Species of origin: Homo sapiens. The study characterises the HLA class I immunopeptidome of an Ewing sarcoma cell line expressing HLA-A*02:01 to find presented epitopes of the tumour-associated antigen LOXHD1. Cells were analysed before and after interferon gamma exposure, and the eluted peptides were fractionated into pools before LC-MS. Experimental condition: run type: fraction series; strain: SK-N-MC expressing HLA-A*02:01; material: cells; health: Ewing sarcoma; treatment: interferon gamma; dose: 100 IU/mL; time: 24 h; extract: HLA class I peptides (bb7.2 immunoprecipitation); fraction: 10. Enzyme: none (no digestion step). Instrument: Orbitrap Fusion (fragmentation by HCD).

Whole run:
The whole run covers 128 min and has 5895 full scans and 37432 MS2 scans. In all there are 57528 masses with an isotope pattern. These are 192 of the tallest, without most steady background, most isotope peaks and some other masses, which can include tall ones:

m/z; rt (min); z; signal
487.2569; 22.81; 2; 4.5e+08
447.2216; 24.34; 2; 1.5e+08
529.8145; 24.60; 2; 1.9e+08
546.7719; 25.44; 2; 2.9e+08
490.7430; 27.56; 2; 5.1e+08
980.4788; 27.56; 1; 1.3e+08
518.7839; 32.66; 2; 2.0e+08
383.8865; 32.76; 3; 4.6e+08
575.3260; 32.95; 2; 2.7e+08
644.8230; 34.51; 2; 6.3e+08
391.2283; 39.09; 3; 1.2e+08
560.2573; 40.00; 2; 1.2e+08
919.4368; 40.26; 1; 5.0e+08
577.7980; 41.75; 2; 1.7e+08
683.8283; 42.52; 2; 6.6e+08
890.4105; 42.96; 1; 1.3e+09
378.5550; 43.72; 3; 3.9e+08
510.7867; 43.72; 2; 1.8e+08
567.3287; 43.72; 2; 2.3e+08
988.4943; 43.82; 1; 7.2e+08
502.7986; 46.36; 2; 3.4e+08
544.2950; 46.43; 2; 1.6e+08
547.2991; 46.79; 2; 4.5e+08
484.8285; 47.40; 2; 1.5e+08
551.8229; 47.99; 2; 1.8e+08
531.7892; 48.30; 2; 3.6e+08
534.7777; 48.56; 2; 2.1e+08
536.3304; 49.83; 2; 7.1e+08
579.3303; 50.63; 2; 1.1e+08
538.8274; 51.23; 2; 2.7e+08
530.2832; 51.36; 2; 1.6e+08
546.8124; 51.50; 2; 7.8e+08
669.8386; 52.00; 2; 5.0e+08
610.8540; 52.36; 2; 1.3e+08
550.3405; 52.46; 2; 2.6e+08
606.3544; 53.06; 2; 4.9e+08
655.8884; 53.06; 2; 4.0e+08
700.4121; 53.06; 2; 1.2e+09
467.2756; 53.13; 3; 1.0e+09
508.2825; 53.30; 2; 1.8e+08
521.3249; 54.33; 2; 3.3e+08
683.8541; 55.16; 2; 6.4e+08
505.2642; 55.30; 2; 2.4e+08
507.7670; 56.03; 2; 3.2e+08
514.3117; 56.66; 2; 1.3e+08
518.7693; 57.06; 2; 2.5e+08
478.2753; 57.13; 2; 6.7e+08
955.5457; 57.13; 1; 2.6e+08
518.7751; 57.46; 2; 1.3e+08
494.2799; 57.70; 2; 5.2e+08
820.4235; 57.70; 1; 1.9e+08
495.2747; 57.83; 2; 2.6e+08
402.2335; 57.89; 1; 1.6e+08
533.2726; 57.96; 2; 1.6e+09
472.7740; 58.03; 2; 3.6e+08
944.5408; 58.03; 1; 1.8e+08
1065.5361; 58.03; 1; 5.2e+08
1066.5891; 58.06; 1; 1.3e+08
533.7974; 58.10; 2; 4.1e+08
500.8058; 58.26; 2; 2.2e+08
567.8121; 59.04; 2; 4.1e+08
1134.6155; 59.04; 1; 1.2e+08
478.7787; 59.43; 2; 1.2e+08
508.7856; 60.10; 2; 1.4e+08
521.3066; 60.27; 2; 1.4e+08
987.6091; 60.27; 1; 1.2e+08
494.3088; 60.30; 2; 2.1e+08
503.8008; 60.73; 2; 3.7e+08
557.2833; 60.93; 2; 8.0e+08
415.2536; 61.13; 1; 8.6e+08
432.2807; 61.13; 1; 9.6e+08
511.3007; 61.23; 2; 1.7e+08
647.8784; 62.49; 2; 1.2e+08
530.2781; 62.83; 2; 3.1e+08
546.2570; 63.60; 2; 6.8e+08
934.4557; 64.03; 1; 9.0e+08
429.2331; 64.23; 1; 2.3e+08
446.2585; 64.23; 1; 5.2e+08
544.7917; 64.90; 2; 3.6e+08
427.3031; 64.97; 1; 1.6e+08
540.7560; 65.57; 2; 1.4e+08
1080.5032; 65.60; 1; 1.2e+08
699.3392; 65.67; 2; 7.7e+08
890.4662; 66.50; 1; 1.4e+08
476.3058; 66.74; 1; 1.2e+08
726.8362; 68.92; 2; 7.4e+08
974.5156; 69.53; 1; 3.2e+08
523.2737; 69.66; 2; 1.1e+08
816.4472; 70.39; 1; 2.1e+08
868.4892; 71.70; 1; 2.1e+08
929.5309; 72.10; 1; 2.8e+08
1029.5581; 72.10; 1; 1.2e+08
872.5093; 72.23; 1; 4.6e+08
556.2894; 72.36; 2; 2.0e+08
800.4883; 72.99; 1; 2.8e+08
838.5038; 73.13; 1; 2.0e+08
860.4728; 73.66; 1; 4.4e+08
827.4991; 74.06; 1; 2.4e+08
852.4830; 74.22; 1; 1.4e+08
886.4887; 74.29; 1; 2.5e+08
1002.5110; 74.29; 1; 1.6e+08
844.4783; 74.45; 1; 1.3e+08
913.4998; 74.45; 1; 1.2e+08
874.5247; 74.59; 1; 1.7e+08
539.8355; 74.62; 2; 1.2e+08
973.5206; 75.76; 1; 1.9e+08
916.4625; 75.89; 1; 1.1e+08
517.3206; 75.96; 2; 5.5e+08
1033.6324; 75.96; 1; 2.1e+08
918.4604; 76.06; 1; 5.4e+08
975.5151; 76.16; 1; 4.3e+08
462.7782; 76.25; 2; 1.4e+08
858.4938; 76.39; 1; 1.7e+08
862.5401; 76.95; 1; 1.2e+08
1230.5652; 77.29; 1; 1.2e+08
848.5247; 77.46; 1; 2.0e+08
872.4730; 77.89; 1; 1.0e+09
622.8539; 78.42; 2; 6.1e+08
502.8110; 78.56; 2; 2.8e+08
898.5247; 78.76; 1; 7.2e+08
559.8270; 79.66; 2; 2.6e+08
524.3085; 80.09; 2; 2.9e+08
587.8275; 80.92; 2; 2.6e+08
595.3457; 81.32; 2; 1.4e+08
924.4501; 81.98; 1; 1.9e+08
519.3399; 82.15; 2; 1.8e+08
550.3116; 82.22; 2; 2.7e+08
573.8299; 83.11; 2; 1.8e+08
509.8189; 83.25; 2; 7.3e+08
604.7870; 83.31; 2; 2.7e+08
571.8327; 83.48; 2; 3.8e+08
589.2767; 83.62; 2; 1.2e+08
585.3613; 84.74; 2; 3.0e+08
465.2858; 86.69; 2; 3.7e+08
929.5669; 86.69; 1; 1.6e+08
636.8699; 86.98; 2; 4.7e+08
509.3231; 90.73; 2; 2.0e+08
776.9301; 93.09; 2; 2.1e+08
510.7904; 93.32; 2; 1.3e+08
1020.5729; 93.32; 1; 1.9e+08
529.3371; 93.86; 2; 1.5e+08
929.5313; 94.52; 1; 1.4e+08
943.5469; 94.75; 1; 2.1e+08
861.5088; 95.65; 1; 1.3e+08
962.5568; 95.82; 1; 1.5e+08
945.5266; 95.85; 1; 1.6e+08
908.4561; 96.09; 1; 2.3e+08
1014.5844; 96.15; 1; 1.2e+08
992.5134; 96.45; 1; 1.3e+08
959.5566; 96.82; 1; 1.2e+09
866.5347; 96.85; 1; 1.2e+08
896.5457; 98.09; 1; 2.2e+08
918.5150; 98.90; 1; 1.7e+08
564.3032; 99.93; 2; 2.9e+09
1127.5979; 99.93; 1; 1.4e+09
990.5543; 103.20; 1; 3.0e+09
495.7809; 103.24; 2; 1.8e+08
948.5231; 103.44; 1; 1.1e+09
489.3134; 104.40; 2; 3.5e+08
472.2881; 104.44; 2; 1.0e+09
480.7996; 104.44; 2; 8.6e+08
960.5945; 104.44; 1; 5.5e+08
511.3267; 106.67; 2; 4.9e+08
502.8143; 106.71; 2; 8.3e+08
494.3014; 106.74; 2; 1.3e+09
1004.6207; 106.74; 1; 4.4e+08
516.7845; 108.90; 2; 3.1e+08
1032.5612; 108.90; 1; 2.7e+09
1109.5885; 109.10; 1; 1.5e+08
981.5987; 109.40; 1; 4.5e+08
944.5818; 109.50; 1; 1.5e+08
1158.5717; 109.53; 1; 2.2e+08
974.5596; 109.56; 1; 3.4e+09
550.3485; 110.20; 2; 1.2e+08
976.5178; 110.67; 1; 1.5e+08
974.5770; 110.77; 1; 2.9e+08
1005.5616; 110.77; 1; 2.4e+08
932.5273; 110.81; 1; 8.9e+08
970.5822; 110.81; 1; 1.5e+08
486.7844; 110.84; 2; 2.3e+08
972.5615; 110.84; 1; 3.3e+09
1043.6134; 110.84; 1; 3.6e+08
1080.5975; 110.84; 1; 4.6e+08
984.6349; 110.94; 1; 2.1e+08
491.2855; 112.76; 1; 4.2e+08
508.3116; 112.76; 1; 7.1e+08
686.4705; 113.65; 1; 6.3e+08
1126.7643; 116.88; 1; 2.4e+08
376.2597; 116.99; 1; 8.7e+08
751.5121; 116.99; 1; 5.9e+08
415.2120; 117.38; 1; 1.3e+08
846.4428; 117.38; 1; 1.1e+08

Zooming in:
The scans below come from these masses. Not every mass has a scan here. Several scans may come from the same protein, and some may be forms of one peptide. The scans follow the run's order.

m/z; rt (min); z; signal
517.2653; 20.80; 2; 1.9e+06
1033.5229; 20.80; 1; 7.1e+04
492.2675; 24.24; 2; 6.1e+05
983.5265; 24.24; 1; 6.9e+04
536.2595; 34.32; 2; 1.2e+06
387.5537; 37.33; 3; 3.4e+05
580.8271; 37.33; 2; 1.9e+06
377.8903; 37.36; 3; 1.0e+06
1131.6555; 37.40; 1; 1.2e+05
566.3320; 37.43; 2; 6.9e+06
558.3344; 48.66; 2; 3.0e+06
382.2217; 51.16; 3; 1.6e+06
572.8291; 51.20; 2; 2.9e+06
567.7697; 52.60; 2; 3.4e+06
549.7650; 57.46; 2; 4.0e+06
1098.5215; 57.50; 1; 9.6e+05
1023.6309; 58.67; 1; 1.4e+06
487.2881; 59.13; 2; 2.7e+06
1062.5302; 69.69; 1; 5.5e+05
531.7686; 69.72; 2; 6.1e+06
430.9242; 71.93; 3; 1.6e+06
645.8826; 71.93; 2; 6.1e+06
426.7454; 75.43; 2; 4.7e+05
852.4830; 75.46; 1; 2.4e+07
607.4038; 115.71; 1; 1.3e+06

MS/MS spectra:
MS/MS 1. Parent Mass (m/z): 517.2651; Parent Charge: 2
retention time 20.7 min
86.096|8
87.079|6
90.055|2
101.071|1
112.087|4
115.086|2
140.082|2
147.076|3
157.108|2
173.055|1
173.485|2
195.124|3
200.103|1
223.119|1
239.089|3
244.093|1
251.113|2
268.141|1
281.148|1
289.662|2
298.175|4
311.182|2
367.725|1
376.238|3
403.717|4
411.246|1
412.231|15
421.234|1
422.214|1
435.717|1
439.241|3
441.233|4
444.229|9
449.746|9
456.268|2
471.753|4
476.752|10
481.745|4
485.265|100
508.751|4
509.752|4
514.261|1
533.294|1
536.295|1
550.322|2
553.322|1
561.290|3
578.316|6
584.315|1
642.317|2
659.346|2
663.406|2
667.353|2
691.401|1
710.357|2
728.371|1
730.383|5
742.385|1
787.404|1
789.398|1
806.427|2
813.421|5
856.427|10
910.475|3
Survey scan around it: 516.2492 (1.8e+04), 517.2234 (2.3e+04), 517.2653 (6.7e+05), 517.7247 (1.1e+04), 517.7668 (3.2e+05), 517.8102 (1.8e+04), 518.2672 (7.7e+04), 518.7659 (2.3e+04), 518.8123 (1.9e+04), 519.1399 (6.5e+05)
Peptide: RM[+15.9949]AQRLDGA
Chance of being right: 90%
Other contenders: none found
Marked peaks:
86.096,imm(L/I)
90.055,y1
101.071,imm(Q)
112.087,imm(R-NH3)
147.076,y2
244.093,y3-H2O
311.182,b3-CH4SO
435.717,b7-NH3²⁺
439.241,b4-CH4SO
444.229,b7²⁺
485.265,precursor-CH4SO²⁺
508.751,precursor-NH3²⁺
514.261,y5-NH3
642.317,b5-NH3
730.383,y7
813.421,y8-CH4SO

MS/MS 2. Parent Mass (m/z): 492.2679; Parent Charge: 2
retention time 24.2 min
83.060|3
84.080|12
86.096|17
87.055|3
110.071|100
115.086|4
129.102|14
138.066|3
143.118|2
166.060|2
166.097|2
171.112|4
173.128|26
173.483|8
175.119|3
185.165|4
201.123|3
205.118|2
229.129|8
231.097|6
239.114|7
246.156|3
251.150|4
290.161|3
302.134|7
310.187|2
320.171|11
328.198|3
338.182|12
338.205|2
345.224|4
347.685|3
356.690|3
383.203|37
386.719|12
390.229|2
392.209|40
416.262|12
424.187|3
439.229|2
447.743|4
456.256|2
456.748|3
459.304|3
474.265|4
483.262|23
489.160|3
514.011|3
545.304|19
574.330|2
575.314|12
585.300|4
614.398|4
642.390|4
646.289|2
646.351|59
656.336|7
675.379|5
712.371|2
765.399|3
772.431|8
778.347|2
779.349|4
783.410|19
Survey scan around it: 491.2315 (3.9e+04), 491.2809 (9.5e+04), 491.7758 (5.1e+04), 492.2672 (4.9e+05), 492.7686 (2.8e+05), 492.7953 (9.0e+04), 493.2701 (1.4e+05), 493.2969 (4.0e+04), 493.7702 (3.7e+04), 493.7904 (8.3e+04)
Peptide: SLHTEAVRA
Chance of being right: 99%
Other contenders: none found
Marked peaks:
86.096,imm(L/I)
110.071,imm(H)
143.118,int AV-CO
171.112,int AV
173.128,a2
201.123,b2
229.129,y2-NH3
231.097,int TE
239.114,int HT
246.156,y2
251.150,int LH
302.134,int TEA
310.187,a3
320.171,b3-H2O
328.198,y3-NH3
338.182,b3
345.224,y3
383.203,y7-H2O²⁺
392.209,y7²⁺
416.262,y4
439.229,b4
447.743,b8²⁺
456.256,int EAVR
483.262,precursor-H2O²⁺
545.304,y5
646.351,y6
765.399,y7-H2O
783.410,y7

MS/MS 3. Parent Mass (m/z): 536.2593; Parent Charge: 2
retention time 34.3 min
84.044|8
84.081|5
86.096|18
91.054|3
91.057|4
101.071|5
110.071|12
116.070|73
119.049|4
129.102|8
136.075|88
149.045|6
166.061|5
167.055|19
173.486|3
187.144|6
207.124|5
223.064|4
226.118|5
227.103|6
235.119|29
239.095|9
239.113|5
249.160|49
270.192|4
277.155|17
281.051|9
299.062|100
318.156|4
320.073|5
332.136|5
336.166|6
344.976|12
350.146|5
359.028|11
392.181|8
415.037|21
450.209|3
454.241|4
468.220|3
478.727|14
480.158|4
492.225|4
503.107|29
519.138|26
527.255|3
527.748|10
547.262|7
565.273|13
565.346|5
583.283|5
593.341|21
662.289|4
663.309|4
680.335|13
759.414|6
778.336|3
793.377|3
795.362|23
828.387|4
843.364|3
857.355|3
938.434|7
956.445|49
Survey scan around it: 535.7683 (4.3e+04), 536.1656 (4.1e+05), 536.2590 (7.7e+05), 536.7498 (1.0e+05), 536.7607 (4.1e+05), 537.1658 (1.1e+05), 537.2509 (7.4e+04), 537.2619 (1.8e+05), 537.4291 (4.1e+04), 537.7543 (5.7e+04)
Peptide: YLDPHTTQP
Chance of being right: 99%
Other contenders: none found
Marked peaks:
84.044,imm(Q-NH3)
86.096,imm(L/I)
101.071,imm(Q)
110.071,imm(H)
116.070,y1
136.075,imm(Y)
207.124,int PH-CO
226.118,y2-H2O
227.103,y2-NH3
235.119,int PH
239.113,int HT
249.160,a2
277.155,b2
318.156,int PHT-H2O
336.166,int PHT
350.146,int DPH
392.181,b3
468.220,int HTTQ
478.727,b8²⁺
527.255,precursor-H2O²⁺
527.748,precursor-NH3²⁺
565.273,y5-H2O
583.283,y5
663.309,y6-NH3
680.335,y6
778.336,y7-NH3
795.362,y7
828.387,b7
938.434,b8-H2O
956.445,b8

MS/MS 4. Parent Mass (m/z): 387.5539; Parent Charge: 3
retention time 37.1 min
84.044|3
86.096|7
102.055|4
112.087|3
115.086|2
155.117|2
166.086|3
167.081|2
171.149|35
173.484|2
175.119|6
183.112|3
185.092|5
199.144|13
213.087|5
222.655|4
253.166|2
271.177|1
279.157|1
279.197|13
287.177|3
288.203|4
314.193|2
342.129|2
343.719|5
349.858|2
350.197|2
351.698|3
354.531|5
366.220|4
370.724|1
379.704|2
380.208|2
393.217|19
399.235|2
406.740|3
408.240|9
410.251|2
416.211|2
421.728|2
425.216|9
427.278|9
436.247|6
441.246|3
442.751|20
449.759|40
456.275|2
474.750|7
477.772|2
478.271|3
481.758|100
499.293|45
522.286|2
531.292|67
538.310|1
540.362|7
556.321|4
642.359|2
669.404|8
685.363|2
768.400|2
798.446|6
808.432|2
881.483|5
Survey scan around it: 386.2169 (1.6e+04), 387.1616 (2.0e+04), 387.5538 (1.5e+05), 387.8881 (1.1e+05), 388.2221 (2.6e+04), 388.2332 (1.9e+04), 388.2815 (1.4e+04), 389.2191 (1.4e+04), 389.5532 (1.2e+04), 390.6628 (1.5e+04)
Peptide: VVM[+15.9949]EEIRRL
Chance of being right: 99%
Other contenders: none found
Marked peaks:
84.044,imm(E-H2O)
86.096,imm(L/I)
102.055,imm(E)
112.087,imm(R-NH3)
171.149,a2
199.144,b2
222.655,y3²⁺
271.177,y2-NH3
279.197,y4²⁺
288.203,y2
343.719,y5²⁺
354.531,y8³⁺
366.220,precursor-CH4SO³⁺
399.235,y6-H2O²⁺
408.240,y6²⁺
427.278,y3-NH3
449.759,y7-CH4SO²⁺
481.758,y7²⁺
499.293,y8-CH4SO²⁺
522.286,y8-H2O²⁺
531.292,y8²⁺
540.362,y4-NH3
669.404,y5-NH3
798.446,y6-NH3

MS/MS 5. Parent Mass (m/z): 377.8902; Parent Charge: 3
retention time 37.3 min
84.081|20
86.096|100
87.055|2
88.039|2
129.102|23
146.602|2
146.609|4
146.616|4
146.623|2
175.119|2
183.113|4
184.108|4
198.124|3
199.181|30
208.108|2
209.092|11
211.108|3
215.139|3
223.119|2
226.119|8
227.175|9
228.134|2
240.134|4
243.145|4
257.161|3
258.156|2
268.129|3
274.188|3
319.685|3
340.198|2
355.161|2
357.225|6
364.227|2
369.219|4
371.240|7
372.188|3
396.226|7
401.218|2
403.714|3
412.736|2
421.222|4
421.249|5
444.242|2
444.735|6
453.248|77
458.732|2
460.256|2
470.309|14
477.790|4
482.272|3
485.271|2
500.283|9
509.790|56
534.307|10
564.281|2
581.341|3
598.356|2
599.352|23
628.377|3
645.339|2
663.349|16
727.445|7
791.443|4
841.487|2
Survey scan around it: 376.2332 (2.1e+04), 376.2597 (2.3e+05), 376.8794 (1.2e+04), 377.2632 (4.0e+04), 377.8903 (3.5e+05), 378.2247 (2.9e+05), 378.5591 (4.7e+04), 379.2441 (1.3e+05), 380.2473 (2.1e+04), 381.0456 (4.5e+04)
Peptide: LLNKEIM[+15.9949]RV
Chance of being right: 99%
Other contenders: none found
Marked peaks:
84.081,imm(K-NH3)
86.096,imm(L/I)
87.055,imm(N)
199.181,a2
227.175,b2
228.134,int LN
243.145,int NK
257.161,y2-NH3
274.188,y2
340.198,y8³⁺
357.225,y3-CH4SO
364.227,y6-CH4SO²⁺
372.188,int NKE
396.226,y6²⁺
421.222,y3
421.249,y7-CH4SO²⁺
444.242,y7-H2O²⁺
444.735,y7-NH3²⁺
453.248,y7²⁺
470.309,y4-CH4SO
477.790,y8-CH4SO²⁺
485.271,int LNKE
509.790,y8²⁺
534.307,y4
598.356,b5
599.352,y5-CH4SO
645.339,y5-H2O
663.349,y5
727.445,y6-CH4SO
791.443,y6
841.487,y7-CH4SO

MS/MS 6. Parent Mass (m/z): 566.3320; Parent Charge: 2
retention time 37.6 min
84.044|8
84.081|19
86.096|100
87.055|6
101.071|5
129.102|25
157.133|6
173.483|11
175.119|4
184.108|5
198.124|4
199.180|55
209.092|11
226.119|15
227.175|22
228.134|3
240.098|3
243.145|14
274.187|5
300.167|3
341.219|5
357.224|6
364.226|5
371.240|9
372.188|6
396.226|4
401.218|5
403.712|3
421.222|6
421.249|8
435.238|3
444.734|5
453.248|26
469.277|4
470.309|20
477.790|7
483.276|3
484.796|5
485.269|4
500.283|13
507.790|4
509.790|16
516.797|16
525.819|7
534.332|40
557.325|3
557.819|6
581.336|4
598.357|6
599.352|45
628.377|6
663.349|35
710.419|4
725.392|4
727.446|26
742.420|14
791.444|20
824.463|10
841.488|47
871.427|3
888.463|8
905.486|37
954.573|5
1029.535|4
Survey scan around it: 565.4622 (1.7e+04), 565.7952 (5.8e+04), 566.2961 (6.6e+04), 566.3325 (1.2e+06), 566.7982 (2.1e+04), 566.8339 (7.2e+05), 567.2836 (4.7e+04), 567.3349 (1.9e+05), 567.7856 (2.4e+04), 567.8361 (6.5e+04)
The same neutral mass as scan 5, at another charge and at about the same time. Shared peaks include scan 5's b5, y2, y3, y5, y6, y6²⁺, y7²⁺ and y8²⁺.
Peptide: LLNKEIM[+15.9949]RV
Chance of being right: 99%
Other contenders: none found
Marked peaks:
84.044,imm(E-H2O)
84.081,imm(K-NH3)
86.096,imm(L/I)
87.055,imm(N)
199.180,a2
227.175,b2
228.134,int LN
243.145,int NK
274.187,y2
341.219,b3
357.224,y3-CH4SO
364.226,y6-CH4SO²⁺
372.188,int NKE
396.226,y6²⁺
421.222,y3
421.249,y7-CH4SO²⁺
444.734,y7-NH3²⁺
453.248,y7²⁺
470.309,y4-CH4SO
477.790,y8-CH4SO²⁺
485.269,int LNKE
507.790,b8²⁺
509.790,y8²⁺
534.332,precursor-CH4SO²⁺
557.325,precursor-H2O²⁺
557.819,precursor-NH3²⁺
598.357,b5
599.352,y5-CH4SO
663.349,y5
727.446,y6-CH4SO
791.444,y6
841.488,y7-CH4SO
888.463,y7-NH3
905.486,y7
954.573,y8-CH4SO

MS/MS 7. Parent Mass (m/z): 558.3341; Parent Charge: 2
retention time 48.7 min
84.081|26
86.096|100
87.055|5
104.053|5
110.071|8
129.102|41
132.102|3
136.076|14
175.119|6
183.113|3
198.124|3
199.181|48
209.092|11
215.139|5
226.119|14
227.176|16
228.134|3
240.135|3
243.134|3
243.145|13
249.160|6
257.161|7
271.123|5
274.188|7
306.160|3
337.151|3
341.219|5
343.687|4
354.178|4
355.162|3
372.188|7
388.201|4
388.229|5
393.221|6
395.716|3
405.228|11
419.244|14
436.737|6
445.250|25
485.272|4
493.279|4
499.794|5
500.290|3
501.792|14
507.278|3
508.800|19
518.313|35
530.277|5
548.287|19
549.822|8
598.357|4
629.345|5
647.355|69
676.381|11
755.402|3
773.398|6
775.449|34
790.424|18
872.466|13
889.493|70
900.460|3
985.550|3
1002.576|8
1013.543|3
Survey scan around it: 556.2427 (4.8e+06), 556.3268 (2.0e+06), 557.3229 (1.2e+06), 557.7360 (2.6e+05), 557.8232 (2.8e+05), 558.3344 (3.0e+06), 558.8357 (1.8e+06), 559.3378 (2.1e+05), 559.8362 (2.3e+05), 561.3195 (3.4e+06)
Compared with scan 5, the neutral mass is about 16.00 Da lighter. Shared peaks include scan 5's b2, b5 and y2. Shifted by that mass, divided by the ion's charge: scan 5's y3 to 405.228, y4 to 518.313, y5 to 647.355, y6 to 775.449, y6²⁺ to 388.229.
Peptide: LLNKEIMRV
Chance of being right: 99%
Other contenders: none found
Marked peaks:
84.081,imm(K-NH3)
86.096,imm(L/I)
87.055,imm(N)
104.053,imm(M)
199.181,a2
215.139,int EI-CO
227.176,b2
228.134,int LN
243.134,int EI
243.145,int NK
257.161,y2-NH3
274.188,y2
341.219,b3
354.178,int NKE-H2O
372.188,int NKE
388.201,y3-NH3
388.229,y6²⁺
405.228,y3
436.737,y7-NH3²⁺
445.250,y7²⁺
485.272,int LNKE
493.279,y8-NH3²⁺
499.794,b8²⁺
501.792,y8²⁺
518.313,y4
530.277,int EIMR
549.822,precursor-NH3²⁺
598.357,b5
629.345,y5-H2O
647.355,y5
775.449,y6
872.466,y7-NH3
889.493,y7
985.550,y8-NH3
1002.576,y8

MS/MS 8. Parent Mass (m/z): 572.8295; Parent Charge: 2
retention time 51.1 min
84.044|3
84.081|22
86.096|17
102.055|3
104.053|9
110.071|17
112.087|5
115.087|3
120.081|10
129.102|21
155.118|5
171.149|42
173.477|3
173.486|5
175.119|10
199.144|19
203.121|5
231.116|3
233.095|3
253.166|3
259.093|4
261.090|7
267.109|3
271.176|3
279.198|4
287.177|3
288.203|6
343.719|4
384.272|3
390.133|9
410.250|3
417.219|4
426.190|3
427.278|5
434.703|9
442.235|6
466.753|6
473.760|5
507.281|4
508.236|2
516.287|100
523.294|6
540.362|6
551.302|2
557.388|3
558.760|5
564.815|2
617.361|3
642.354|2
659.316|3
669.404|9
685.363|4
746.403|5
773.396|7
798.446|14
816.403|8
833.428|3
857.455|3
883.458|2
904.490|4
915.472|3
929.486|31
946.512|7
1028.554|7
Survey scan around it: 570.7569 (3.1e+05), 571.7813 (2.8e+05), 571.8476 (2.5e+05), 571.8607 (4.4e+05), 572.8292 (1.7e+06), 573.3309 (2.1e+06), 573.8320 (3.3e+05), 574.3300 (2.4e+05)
Relative to scan 4, this peptide measures about 16.00 Da lighter. The peaks in common include that scan's b2, y2, y4²⁺ and y5²⁺. Moved by the same mass, divided by the ion's charge: that scan's y7²⁺ to 473.760, y8²⁺ to 523.294.
Peptide: VVMEEIRRL
Chance of being right: 99%
Other contenders: none found
Marked peaks:
84.044,imm(E-H2O)
86.096,imm(L/I)
102.055,imm(E)
104.053,imm(M)
112.087,imm(R-NH3)
171.149,a2
199.144,b2
271.176,y2-NH3
279.198,y4²⁺
288.203,y2
343.719,y5²⁺
390.133,int MEE
427.278,y3-NH3
473.760,y7²⁺
507.281,b8²⁺
523.294,y8²⁺
540.362,y4-NH3
557.388,y4
669.404,y5-NH3
798.446,y6-NH3
857.455,b7
929.486,y7-NH3
946.512,y7
1028.554,y8-NH3

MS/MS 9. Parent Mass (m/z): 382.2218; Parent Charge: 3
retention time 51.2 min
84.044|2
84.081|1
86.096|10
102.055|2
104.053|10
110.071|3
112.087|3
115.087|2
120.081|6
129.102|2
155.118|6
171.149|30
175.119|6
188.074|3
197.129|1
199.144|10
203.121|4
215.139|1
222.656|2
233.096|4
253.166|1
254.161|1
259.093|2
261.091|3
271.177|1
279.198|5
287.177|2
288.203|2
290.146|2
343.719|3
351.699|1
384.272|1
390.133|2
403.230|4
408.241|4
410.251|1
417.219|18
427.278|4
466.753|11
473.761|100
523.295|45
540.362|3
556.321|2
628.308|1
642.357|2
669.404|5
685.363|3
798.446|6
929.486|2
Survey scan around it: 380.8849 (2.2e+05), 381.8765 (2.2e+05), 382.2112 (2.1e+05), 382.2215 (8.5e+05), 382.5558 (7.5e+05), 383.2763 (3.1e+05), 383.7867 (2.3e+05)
The same neutral mass as scan 8, at another charge and at about the same time. The peaks in common include that scan's b2, y2, y4²⁺, y5²⁺, y7²⁺ and y8²⁺.
Peptide: VVMEEIRRL
Chance of being right: 99%
Other contenders: none found
Marked peaks:
84.044,imm(E-H2O)
86.096,imm(L/I)
102.055,imm(E)
104.053,imm(M)
112.087,imm(R-NH3)
171.149,a2
199.144,b2
222.656,y3²⁺
233.096,int ME-CO
259.093,int EE
261.091,int ME
271.177,y2-NH3
279.198,y4²⁺
288.203,y2
343.719,y5²⁺
390.133,int MEE
408.241,y6²⁺
427.278,y3-NH3
473.761,y7²⁺
523.295,y8²⁺
540.362,y4-NH3
669.404,y5-NH3
798.446,y6-NH3
929.486,y7-NH3

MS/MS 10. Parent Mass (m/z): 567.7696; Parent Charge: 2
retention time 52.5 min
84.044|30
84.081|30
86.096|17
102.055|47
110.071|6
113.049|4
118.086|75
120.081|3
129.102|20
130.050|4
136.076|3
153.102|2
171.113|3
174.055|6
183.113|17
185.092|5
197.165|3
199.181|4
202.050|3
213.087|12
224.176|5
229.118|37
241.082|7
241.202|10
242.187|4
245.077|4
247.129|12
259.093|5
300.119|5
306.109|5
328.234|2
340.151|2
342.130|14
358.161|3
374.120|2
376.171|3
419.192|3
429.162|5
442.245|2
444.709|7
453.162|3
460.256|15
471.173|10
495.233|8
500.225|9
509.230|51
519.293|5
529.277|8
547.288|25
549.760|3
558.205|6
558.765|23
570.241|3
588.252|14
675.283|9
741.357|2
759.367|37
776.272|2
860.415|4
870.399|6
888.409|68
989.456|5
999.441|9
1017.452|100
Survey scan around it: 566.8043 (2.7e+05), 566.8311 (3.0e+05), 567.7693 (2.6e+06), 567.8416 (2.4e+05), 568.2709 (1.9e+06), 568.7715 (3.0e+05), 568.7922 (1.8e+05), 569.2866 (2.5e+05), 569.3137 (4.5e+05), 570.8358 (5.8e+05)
Peptide: no reliable match

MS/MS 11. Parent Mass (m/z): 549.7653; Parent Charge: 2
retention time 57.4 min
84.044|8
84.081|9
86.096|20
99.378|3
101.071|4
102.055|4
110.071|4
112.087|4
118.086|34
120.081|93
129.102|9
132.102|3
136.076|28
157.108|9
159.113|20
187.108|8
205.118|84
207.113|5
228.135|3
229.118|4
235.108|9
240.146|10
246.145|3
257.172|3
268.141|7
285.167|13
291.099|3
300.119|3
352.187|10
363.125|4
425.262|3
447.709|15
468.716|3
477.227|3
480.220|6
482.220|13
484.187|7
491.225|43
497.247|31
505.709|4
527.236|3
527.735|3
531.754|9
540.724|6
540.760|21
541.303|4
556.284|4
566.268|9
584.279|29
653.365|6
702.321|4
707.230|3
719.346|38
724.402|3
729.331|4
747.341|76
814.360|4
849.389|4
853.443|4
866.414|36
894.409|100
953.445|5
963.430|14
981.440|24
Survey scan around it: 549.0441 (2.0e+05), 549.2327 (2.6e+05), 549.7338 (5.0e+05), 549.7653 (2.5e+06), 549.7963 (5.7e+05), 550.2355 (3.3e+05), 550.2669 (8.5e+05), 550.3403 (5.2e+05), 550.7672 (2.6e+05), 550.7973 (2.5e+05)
Peptide: RQPDSYFSV
Chance of being right: 99%
Other contenders: none found
Marked peaks:
84.044,imm(Q-NH3)
101.071,imm(Q)
112.087,imm(R-NH3)
118.086,y1
120.081,imm(F)
136.076,imm(Y)
187.108,y2-H2O
205.118,y2
207.113,int FS-CO
235.108,int FS
257.172,a2
268.141,b2-NH3
285.167,b2
300.119,int PDS
352.187,y3
447.709,b7²⁺
480.220,b4-NH3
482.220,b8-H2O²⁺
491.225,b8²⁺
497.247,b4
540.760,precursor-H2O²⁺
556.284,a5
566.268,b5-H2O
584.279,b5
719.346,a6
729.331,b6-H2O
747.341,b6
814.360,y7
866.414,a7
894.409,b7
953.445,a8
963.430,b8-H2O
981.440,b8

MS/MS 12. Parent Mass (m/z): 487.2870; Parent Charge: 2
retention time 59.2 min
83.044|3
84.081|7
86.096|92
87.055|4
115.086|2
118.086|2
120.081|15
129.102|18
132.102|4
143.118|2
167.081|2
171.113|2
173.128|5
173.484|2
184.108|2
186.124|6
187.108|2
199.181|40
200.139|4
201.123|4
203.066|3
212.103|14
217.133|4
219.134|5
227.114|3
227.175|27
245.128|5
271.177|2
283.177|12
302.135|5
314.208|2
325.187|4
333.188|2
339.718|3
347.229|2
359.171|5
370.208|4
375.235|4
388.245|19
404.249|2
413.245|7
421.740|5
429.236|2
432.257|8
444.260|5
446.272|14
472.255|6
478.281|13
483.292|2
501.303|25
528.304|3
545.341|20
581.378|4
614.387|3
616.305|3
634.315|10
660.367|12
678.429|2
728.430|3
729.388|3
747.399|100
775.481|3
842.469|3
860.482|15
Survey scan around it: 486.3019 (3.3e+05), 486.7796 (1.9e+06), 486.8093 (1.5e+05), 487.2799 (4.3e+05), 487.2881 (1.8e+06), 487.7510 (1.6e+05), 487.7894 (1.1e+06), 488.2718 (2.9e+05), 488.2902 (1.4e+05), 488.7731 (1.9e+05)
Peptide: ILSDVASRL
Chance of being right: 99%
Other contenders: none found
Marked peaks:
86.096,imm(L/I)
132.102,y1
143.118,int VA-CO
171.113,int VA
173.128,int LS-CO
199.181,a2
201.123,int LS
203.066,int SD
227.175,b2
271.177,y2-NH3
302.135,int SDV
314.208,b3
375.235,y3
421.740,b8²⁺
429.236,b4
446.272,y4
478.281,precursor-H2O²⁺
528.304,b5
545.341,y5
660.367,y6
729.388,y7-H2O
747.399,y7
842.469,b8
860.482,y8
Likely also present: FPNIPGKSL [z=2] - y2 219.134, b2 245.128, y3 347.229, b3 359.171, y4 404.249, b4 472.255, y5 501.303, y6 614.387, y7 728.430

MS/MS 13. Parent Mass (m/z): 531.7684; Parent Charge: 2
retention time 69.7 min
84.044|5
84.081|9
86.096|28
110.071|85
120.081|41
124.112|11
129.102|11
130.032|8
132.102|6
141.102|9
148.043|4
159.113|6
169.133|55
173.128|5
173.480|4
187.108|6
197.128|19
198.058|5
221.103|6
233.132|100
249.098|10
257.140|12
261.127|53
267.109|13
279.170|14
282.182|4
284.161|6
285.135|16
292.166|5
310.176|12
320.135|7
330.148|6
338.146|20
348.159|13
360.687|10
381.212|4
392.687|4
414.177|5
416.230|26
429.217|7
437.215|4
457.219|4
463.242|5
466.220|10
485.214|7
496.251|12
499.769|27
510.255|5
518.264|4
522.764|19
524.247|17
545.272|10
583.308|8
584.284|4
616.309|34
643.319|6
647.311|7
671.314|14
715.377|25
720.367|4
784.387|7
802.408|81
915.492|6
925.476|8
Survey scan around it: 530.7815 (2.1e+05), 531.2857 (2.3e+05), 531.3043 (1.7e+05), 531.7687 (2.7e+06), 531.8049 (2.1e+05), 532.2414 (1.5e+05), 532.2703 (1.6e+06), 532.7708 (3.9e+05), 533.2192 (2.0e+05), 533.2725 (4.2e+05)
Peptide: M[+15.9949]LSVAEHFL
Chance of being right: 99%
Other contenders: none found
Marked peaks:
84.044,imm(E-H2O)
86.096,imm(L/I)
110.071,imm(H)
120.081,imm(F)
132.102,y1
159.113,int SV-CO
187.108,int SV
197.128,b2-CH4SO
233.132,a2
249.098,int EH-H2O
257.140,int HF-CO
261.127,b2
267.109,int EH
279.170,y2
284.161,b3-CH4SO
285.135,int HF
320.135,int AEH-H2O
330.148,b3-H2O
338.146,int AEH
348.159,b3
392.687,b7²⁺
414.177,int EHF
416.230,y3
429.217,b4-H2O
437.215,int VAEH
457.219,b8-H2O²⁺
466.220,b8²⁺
485.214,int AEHF
499.769,precursor-CH4SO²⁺
518.264,b5
522.764,precursor-H2O²⁺
545.272,y4
583.308,b6-CH4SO
616.309,y5
647.311,b6
715.377,y6
720.367,b7-CH4SO
802.408,y7
915.492,y8

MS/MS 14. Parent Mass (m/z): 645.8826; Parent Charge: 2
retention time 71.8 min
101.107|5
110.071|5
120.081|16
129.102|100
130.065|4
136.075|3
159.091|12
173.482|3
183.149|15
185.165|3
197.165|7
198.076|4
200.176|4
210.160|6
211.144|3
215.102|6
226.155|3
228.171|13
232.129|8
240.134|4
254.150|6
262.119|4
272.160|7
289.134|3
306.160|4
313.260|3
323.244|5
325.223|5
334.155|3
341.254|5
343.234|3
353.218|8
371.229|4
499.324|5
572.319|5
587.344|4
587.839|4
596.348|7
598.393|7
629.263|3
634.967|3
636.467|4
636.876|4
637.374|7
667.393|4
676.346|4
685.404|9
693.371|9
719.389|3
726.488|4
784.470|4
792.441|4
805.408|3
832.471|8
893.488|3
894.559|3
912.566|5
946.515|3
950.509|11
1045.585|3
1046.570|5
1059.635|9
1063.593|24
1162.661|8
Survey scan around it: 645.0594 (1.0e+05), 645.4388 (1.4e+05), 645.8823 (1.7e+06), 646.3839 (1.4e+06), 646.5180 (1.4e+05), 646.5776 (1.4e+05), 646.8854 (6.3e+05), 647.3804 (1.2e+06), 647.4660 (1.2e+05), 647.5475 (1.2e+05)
Peptide: KVLGTVKWFNV
Chance of being right: 99%
Other contenders: none found
Marked peaks:
101.107,a1
120.081,imm(F)
159.091,imm(W)
200.176,a2
210.160,b2-H2O
211.144,b2-NH3
215.102,y2-NH3
228.171,b2
232.129,y2
254.150,int LGT-H2O
262.119,int FN
272.160,int LGT
306.160,int WF-CO
313.260,a3
323.244,b3-H2O
334.155,int WF
341.254,b3
371.229,int VLGT
499.324,b5
587.344,b10²⁺
598.393,b6
636.876,precursor-H2O²⁺
637.374,precursor-NH3²⁺
676.346,y5-NH3
693.371,y5
726.488,b7
792.441,y6
893.488,y7
894.559,b8-H2O
912.566,b8
950.509,y8
1045.585,y9-H2O
1046.570,y9-NH3
1059.635,b9
1063.593,y9
1162.661,y10

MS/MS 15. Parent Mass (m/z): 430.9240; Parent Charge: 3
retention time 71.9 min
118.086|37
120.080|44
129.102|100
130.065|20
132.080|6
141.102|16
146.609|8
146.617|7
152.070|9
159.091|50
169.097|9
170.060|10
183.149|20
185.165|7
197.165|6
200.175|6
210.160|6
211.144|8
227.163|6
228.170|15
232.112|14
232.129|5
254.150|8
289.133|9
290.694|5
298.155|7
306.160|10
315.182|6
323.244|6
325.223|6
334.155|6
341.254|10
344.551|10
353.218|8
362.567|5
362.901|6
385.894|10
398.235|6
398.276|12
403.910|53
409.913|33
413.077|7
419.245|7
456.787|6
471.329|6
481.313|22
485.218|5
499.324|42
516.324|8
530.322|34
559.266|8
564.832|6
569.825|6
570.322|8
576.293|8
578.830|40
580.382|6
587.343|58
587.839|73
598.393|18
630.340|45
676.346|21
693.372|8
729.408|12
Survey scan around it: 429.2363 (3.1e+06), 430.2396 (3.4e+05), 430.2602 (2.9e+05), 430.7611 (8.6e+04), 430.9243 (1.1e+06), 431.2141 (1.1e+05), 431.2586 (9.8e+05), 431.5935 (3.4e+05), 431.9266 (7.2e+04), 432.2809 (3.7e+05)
The same neutral mass as scan 14, at another charge and at about the same time. Shared peaks include scan 14's b2, b3, b5, b6, b10²⁺, y2 and y5.
Peptide: KVLGTVKWFNV
Chance of being right: 99%
Other contenders: none found
Marked peaks:
118.086,y1
120.080,imm(F)
159.091,imm(W)
200.175,a2
210.160,b2-H2O
211.144,b2-NH3
228.170,b2
232.129,y2
290.694,b6-H2O²⁺
306.160,int WF-CO
315.182,int KW
323.244,b3-H2O
334.155,int WF
341.254,b3
398.276,b4
456.787,b8²⁺
471.329,a5
481.313,b5-H2O
499.324,b5
530.322,b9²⁺
576.293,int KWFN
578.830,b10-NH3²⁺
580.382,b6-H2O
587.343,b10²⁺
598.393,b6
676.346,y5-NH3
693.372,y5

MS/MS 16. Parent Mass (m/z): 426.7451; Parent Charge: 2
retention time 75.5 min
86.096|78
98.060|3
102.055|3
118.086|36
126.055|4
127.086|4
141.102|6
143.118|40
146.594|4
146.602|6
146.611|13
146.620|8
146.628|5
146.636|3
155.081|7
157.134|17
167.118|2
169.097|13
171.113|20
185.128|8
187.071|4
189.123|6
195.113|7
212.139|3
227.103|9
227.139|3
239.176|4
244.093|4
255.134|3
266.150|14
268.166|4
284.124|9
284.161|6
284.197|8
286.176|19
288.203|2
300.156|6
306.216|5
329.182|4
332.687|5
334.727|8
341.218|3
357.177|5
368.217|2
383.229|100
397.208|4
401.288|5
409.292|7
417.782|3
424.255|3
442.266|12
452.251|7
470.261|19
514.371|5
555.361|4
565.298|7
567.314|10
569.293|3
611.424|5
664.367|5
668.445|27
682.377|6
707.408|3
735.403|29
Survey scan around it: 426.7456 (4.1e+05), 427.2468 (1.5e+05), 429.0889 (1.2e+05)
Peptide: GLLGEPPAV
Chance of being right: 99%
Other contenders: none found
Marked peaks:
86.096,imm(L/I)
102.055,imm(E)
118.086,y1
141.102,int PA-CO
143.118,a2
167.118,int PP-CO
169.097,int PA
171.113,b2
187.071,int GE
189.123,y2
195.113,int PP
227.103,int EP
266.150,int PPA
268.166,y3-H2O
284.124,int GEP
284.197,b3
286.176,y3
300.156,int LGE
341.218,b4
383.229,y4
397.208,int LGEP
442.266,a5
452.251,b5-H2O
470.261,b5
567.314,b6
569.293,y6
664.367,b7
682.377,y7
707.408,a8
735.403,b8

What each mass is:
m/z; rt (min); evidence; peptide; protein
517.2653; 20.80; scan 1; RM[+15.9949]AQRLDGA; RRP8
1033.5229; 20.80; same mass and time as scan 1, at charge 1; RM[+15.9949]AQRLDGA; RRP8
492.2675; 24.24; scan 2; SLHTEAVRA; WDR25
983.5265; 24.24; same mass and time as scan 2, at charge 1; SLHTEAVRA; WDR25
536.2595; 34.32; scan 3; YLDPHTTQP; ATG4B
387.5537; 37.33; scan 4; VVM[+15.9949]EEIRRL; ATG4B
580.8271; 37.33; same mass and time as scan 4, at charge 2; VVM[+15.9949]EEIRRL; ATG4B
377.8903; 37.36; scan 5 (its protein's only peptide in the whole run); LLNKEIM[+15.9949]RV; KNTC1 (rests on one peptide)
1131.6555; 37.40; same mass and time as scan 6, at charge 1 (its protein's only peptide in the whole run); LLNKEIM[+15.9949]RV; KNTC1 (rests on one peptide)
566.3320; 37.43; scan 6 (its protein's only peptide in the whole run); LLNKEIM[+15.9949]RV; KNTC1 (rests on one peptide)
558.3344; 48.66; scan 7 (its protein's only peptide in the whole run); LLNKEIMRV; KNTC1 (rests on one peptide)
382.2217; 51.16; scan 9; VVMEEIRRL; ATG4B
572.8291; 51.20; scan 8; VVMEEIRRL; ATG4B
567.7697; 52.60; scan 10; unknown; -
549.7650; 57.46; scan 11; RQPDSYFSV; ATG4B
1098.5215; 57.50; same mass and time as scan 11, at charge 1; RQPDSYFSV; ATG4B
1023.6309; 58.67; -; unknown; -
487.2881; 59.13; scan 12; ILSDVASRL; ATG4B
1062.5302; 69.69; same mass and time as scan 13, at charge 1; M[+15.9949]LSVAEHFL; CCT3
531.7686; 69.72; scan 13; M[+15.9949]LSVAEHFL; CCT3
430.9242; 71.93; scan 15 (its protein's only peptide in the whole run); KVLGTVKWFNV; YBX1 (or a close relative) (rests on one peptide)
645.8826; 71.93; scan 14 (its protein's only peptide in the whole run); KVLGTVKWFNV; YBX1 (or a close relative) (rests on one peptide)
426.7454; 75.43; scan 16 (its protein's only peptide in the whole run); GLLGEPPAV; RAVER2 (rests on one peptide)
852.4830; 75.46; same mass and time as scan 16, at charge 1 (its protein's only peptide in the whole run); GLLGEPPAV; RAVER2 (rests on one peptide)
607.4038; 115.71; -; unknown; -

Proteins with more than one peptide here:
- Scans 3, 4, 8, 9, 11 and 12: 4 peptides of Cysteine protease ATG4B (ATG4B, Q9Y4P1). These scans cover residues 42-50, 103-111, 174-182 and 276-284 of its 393 residues.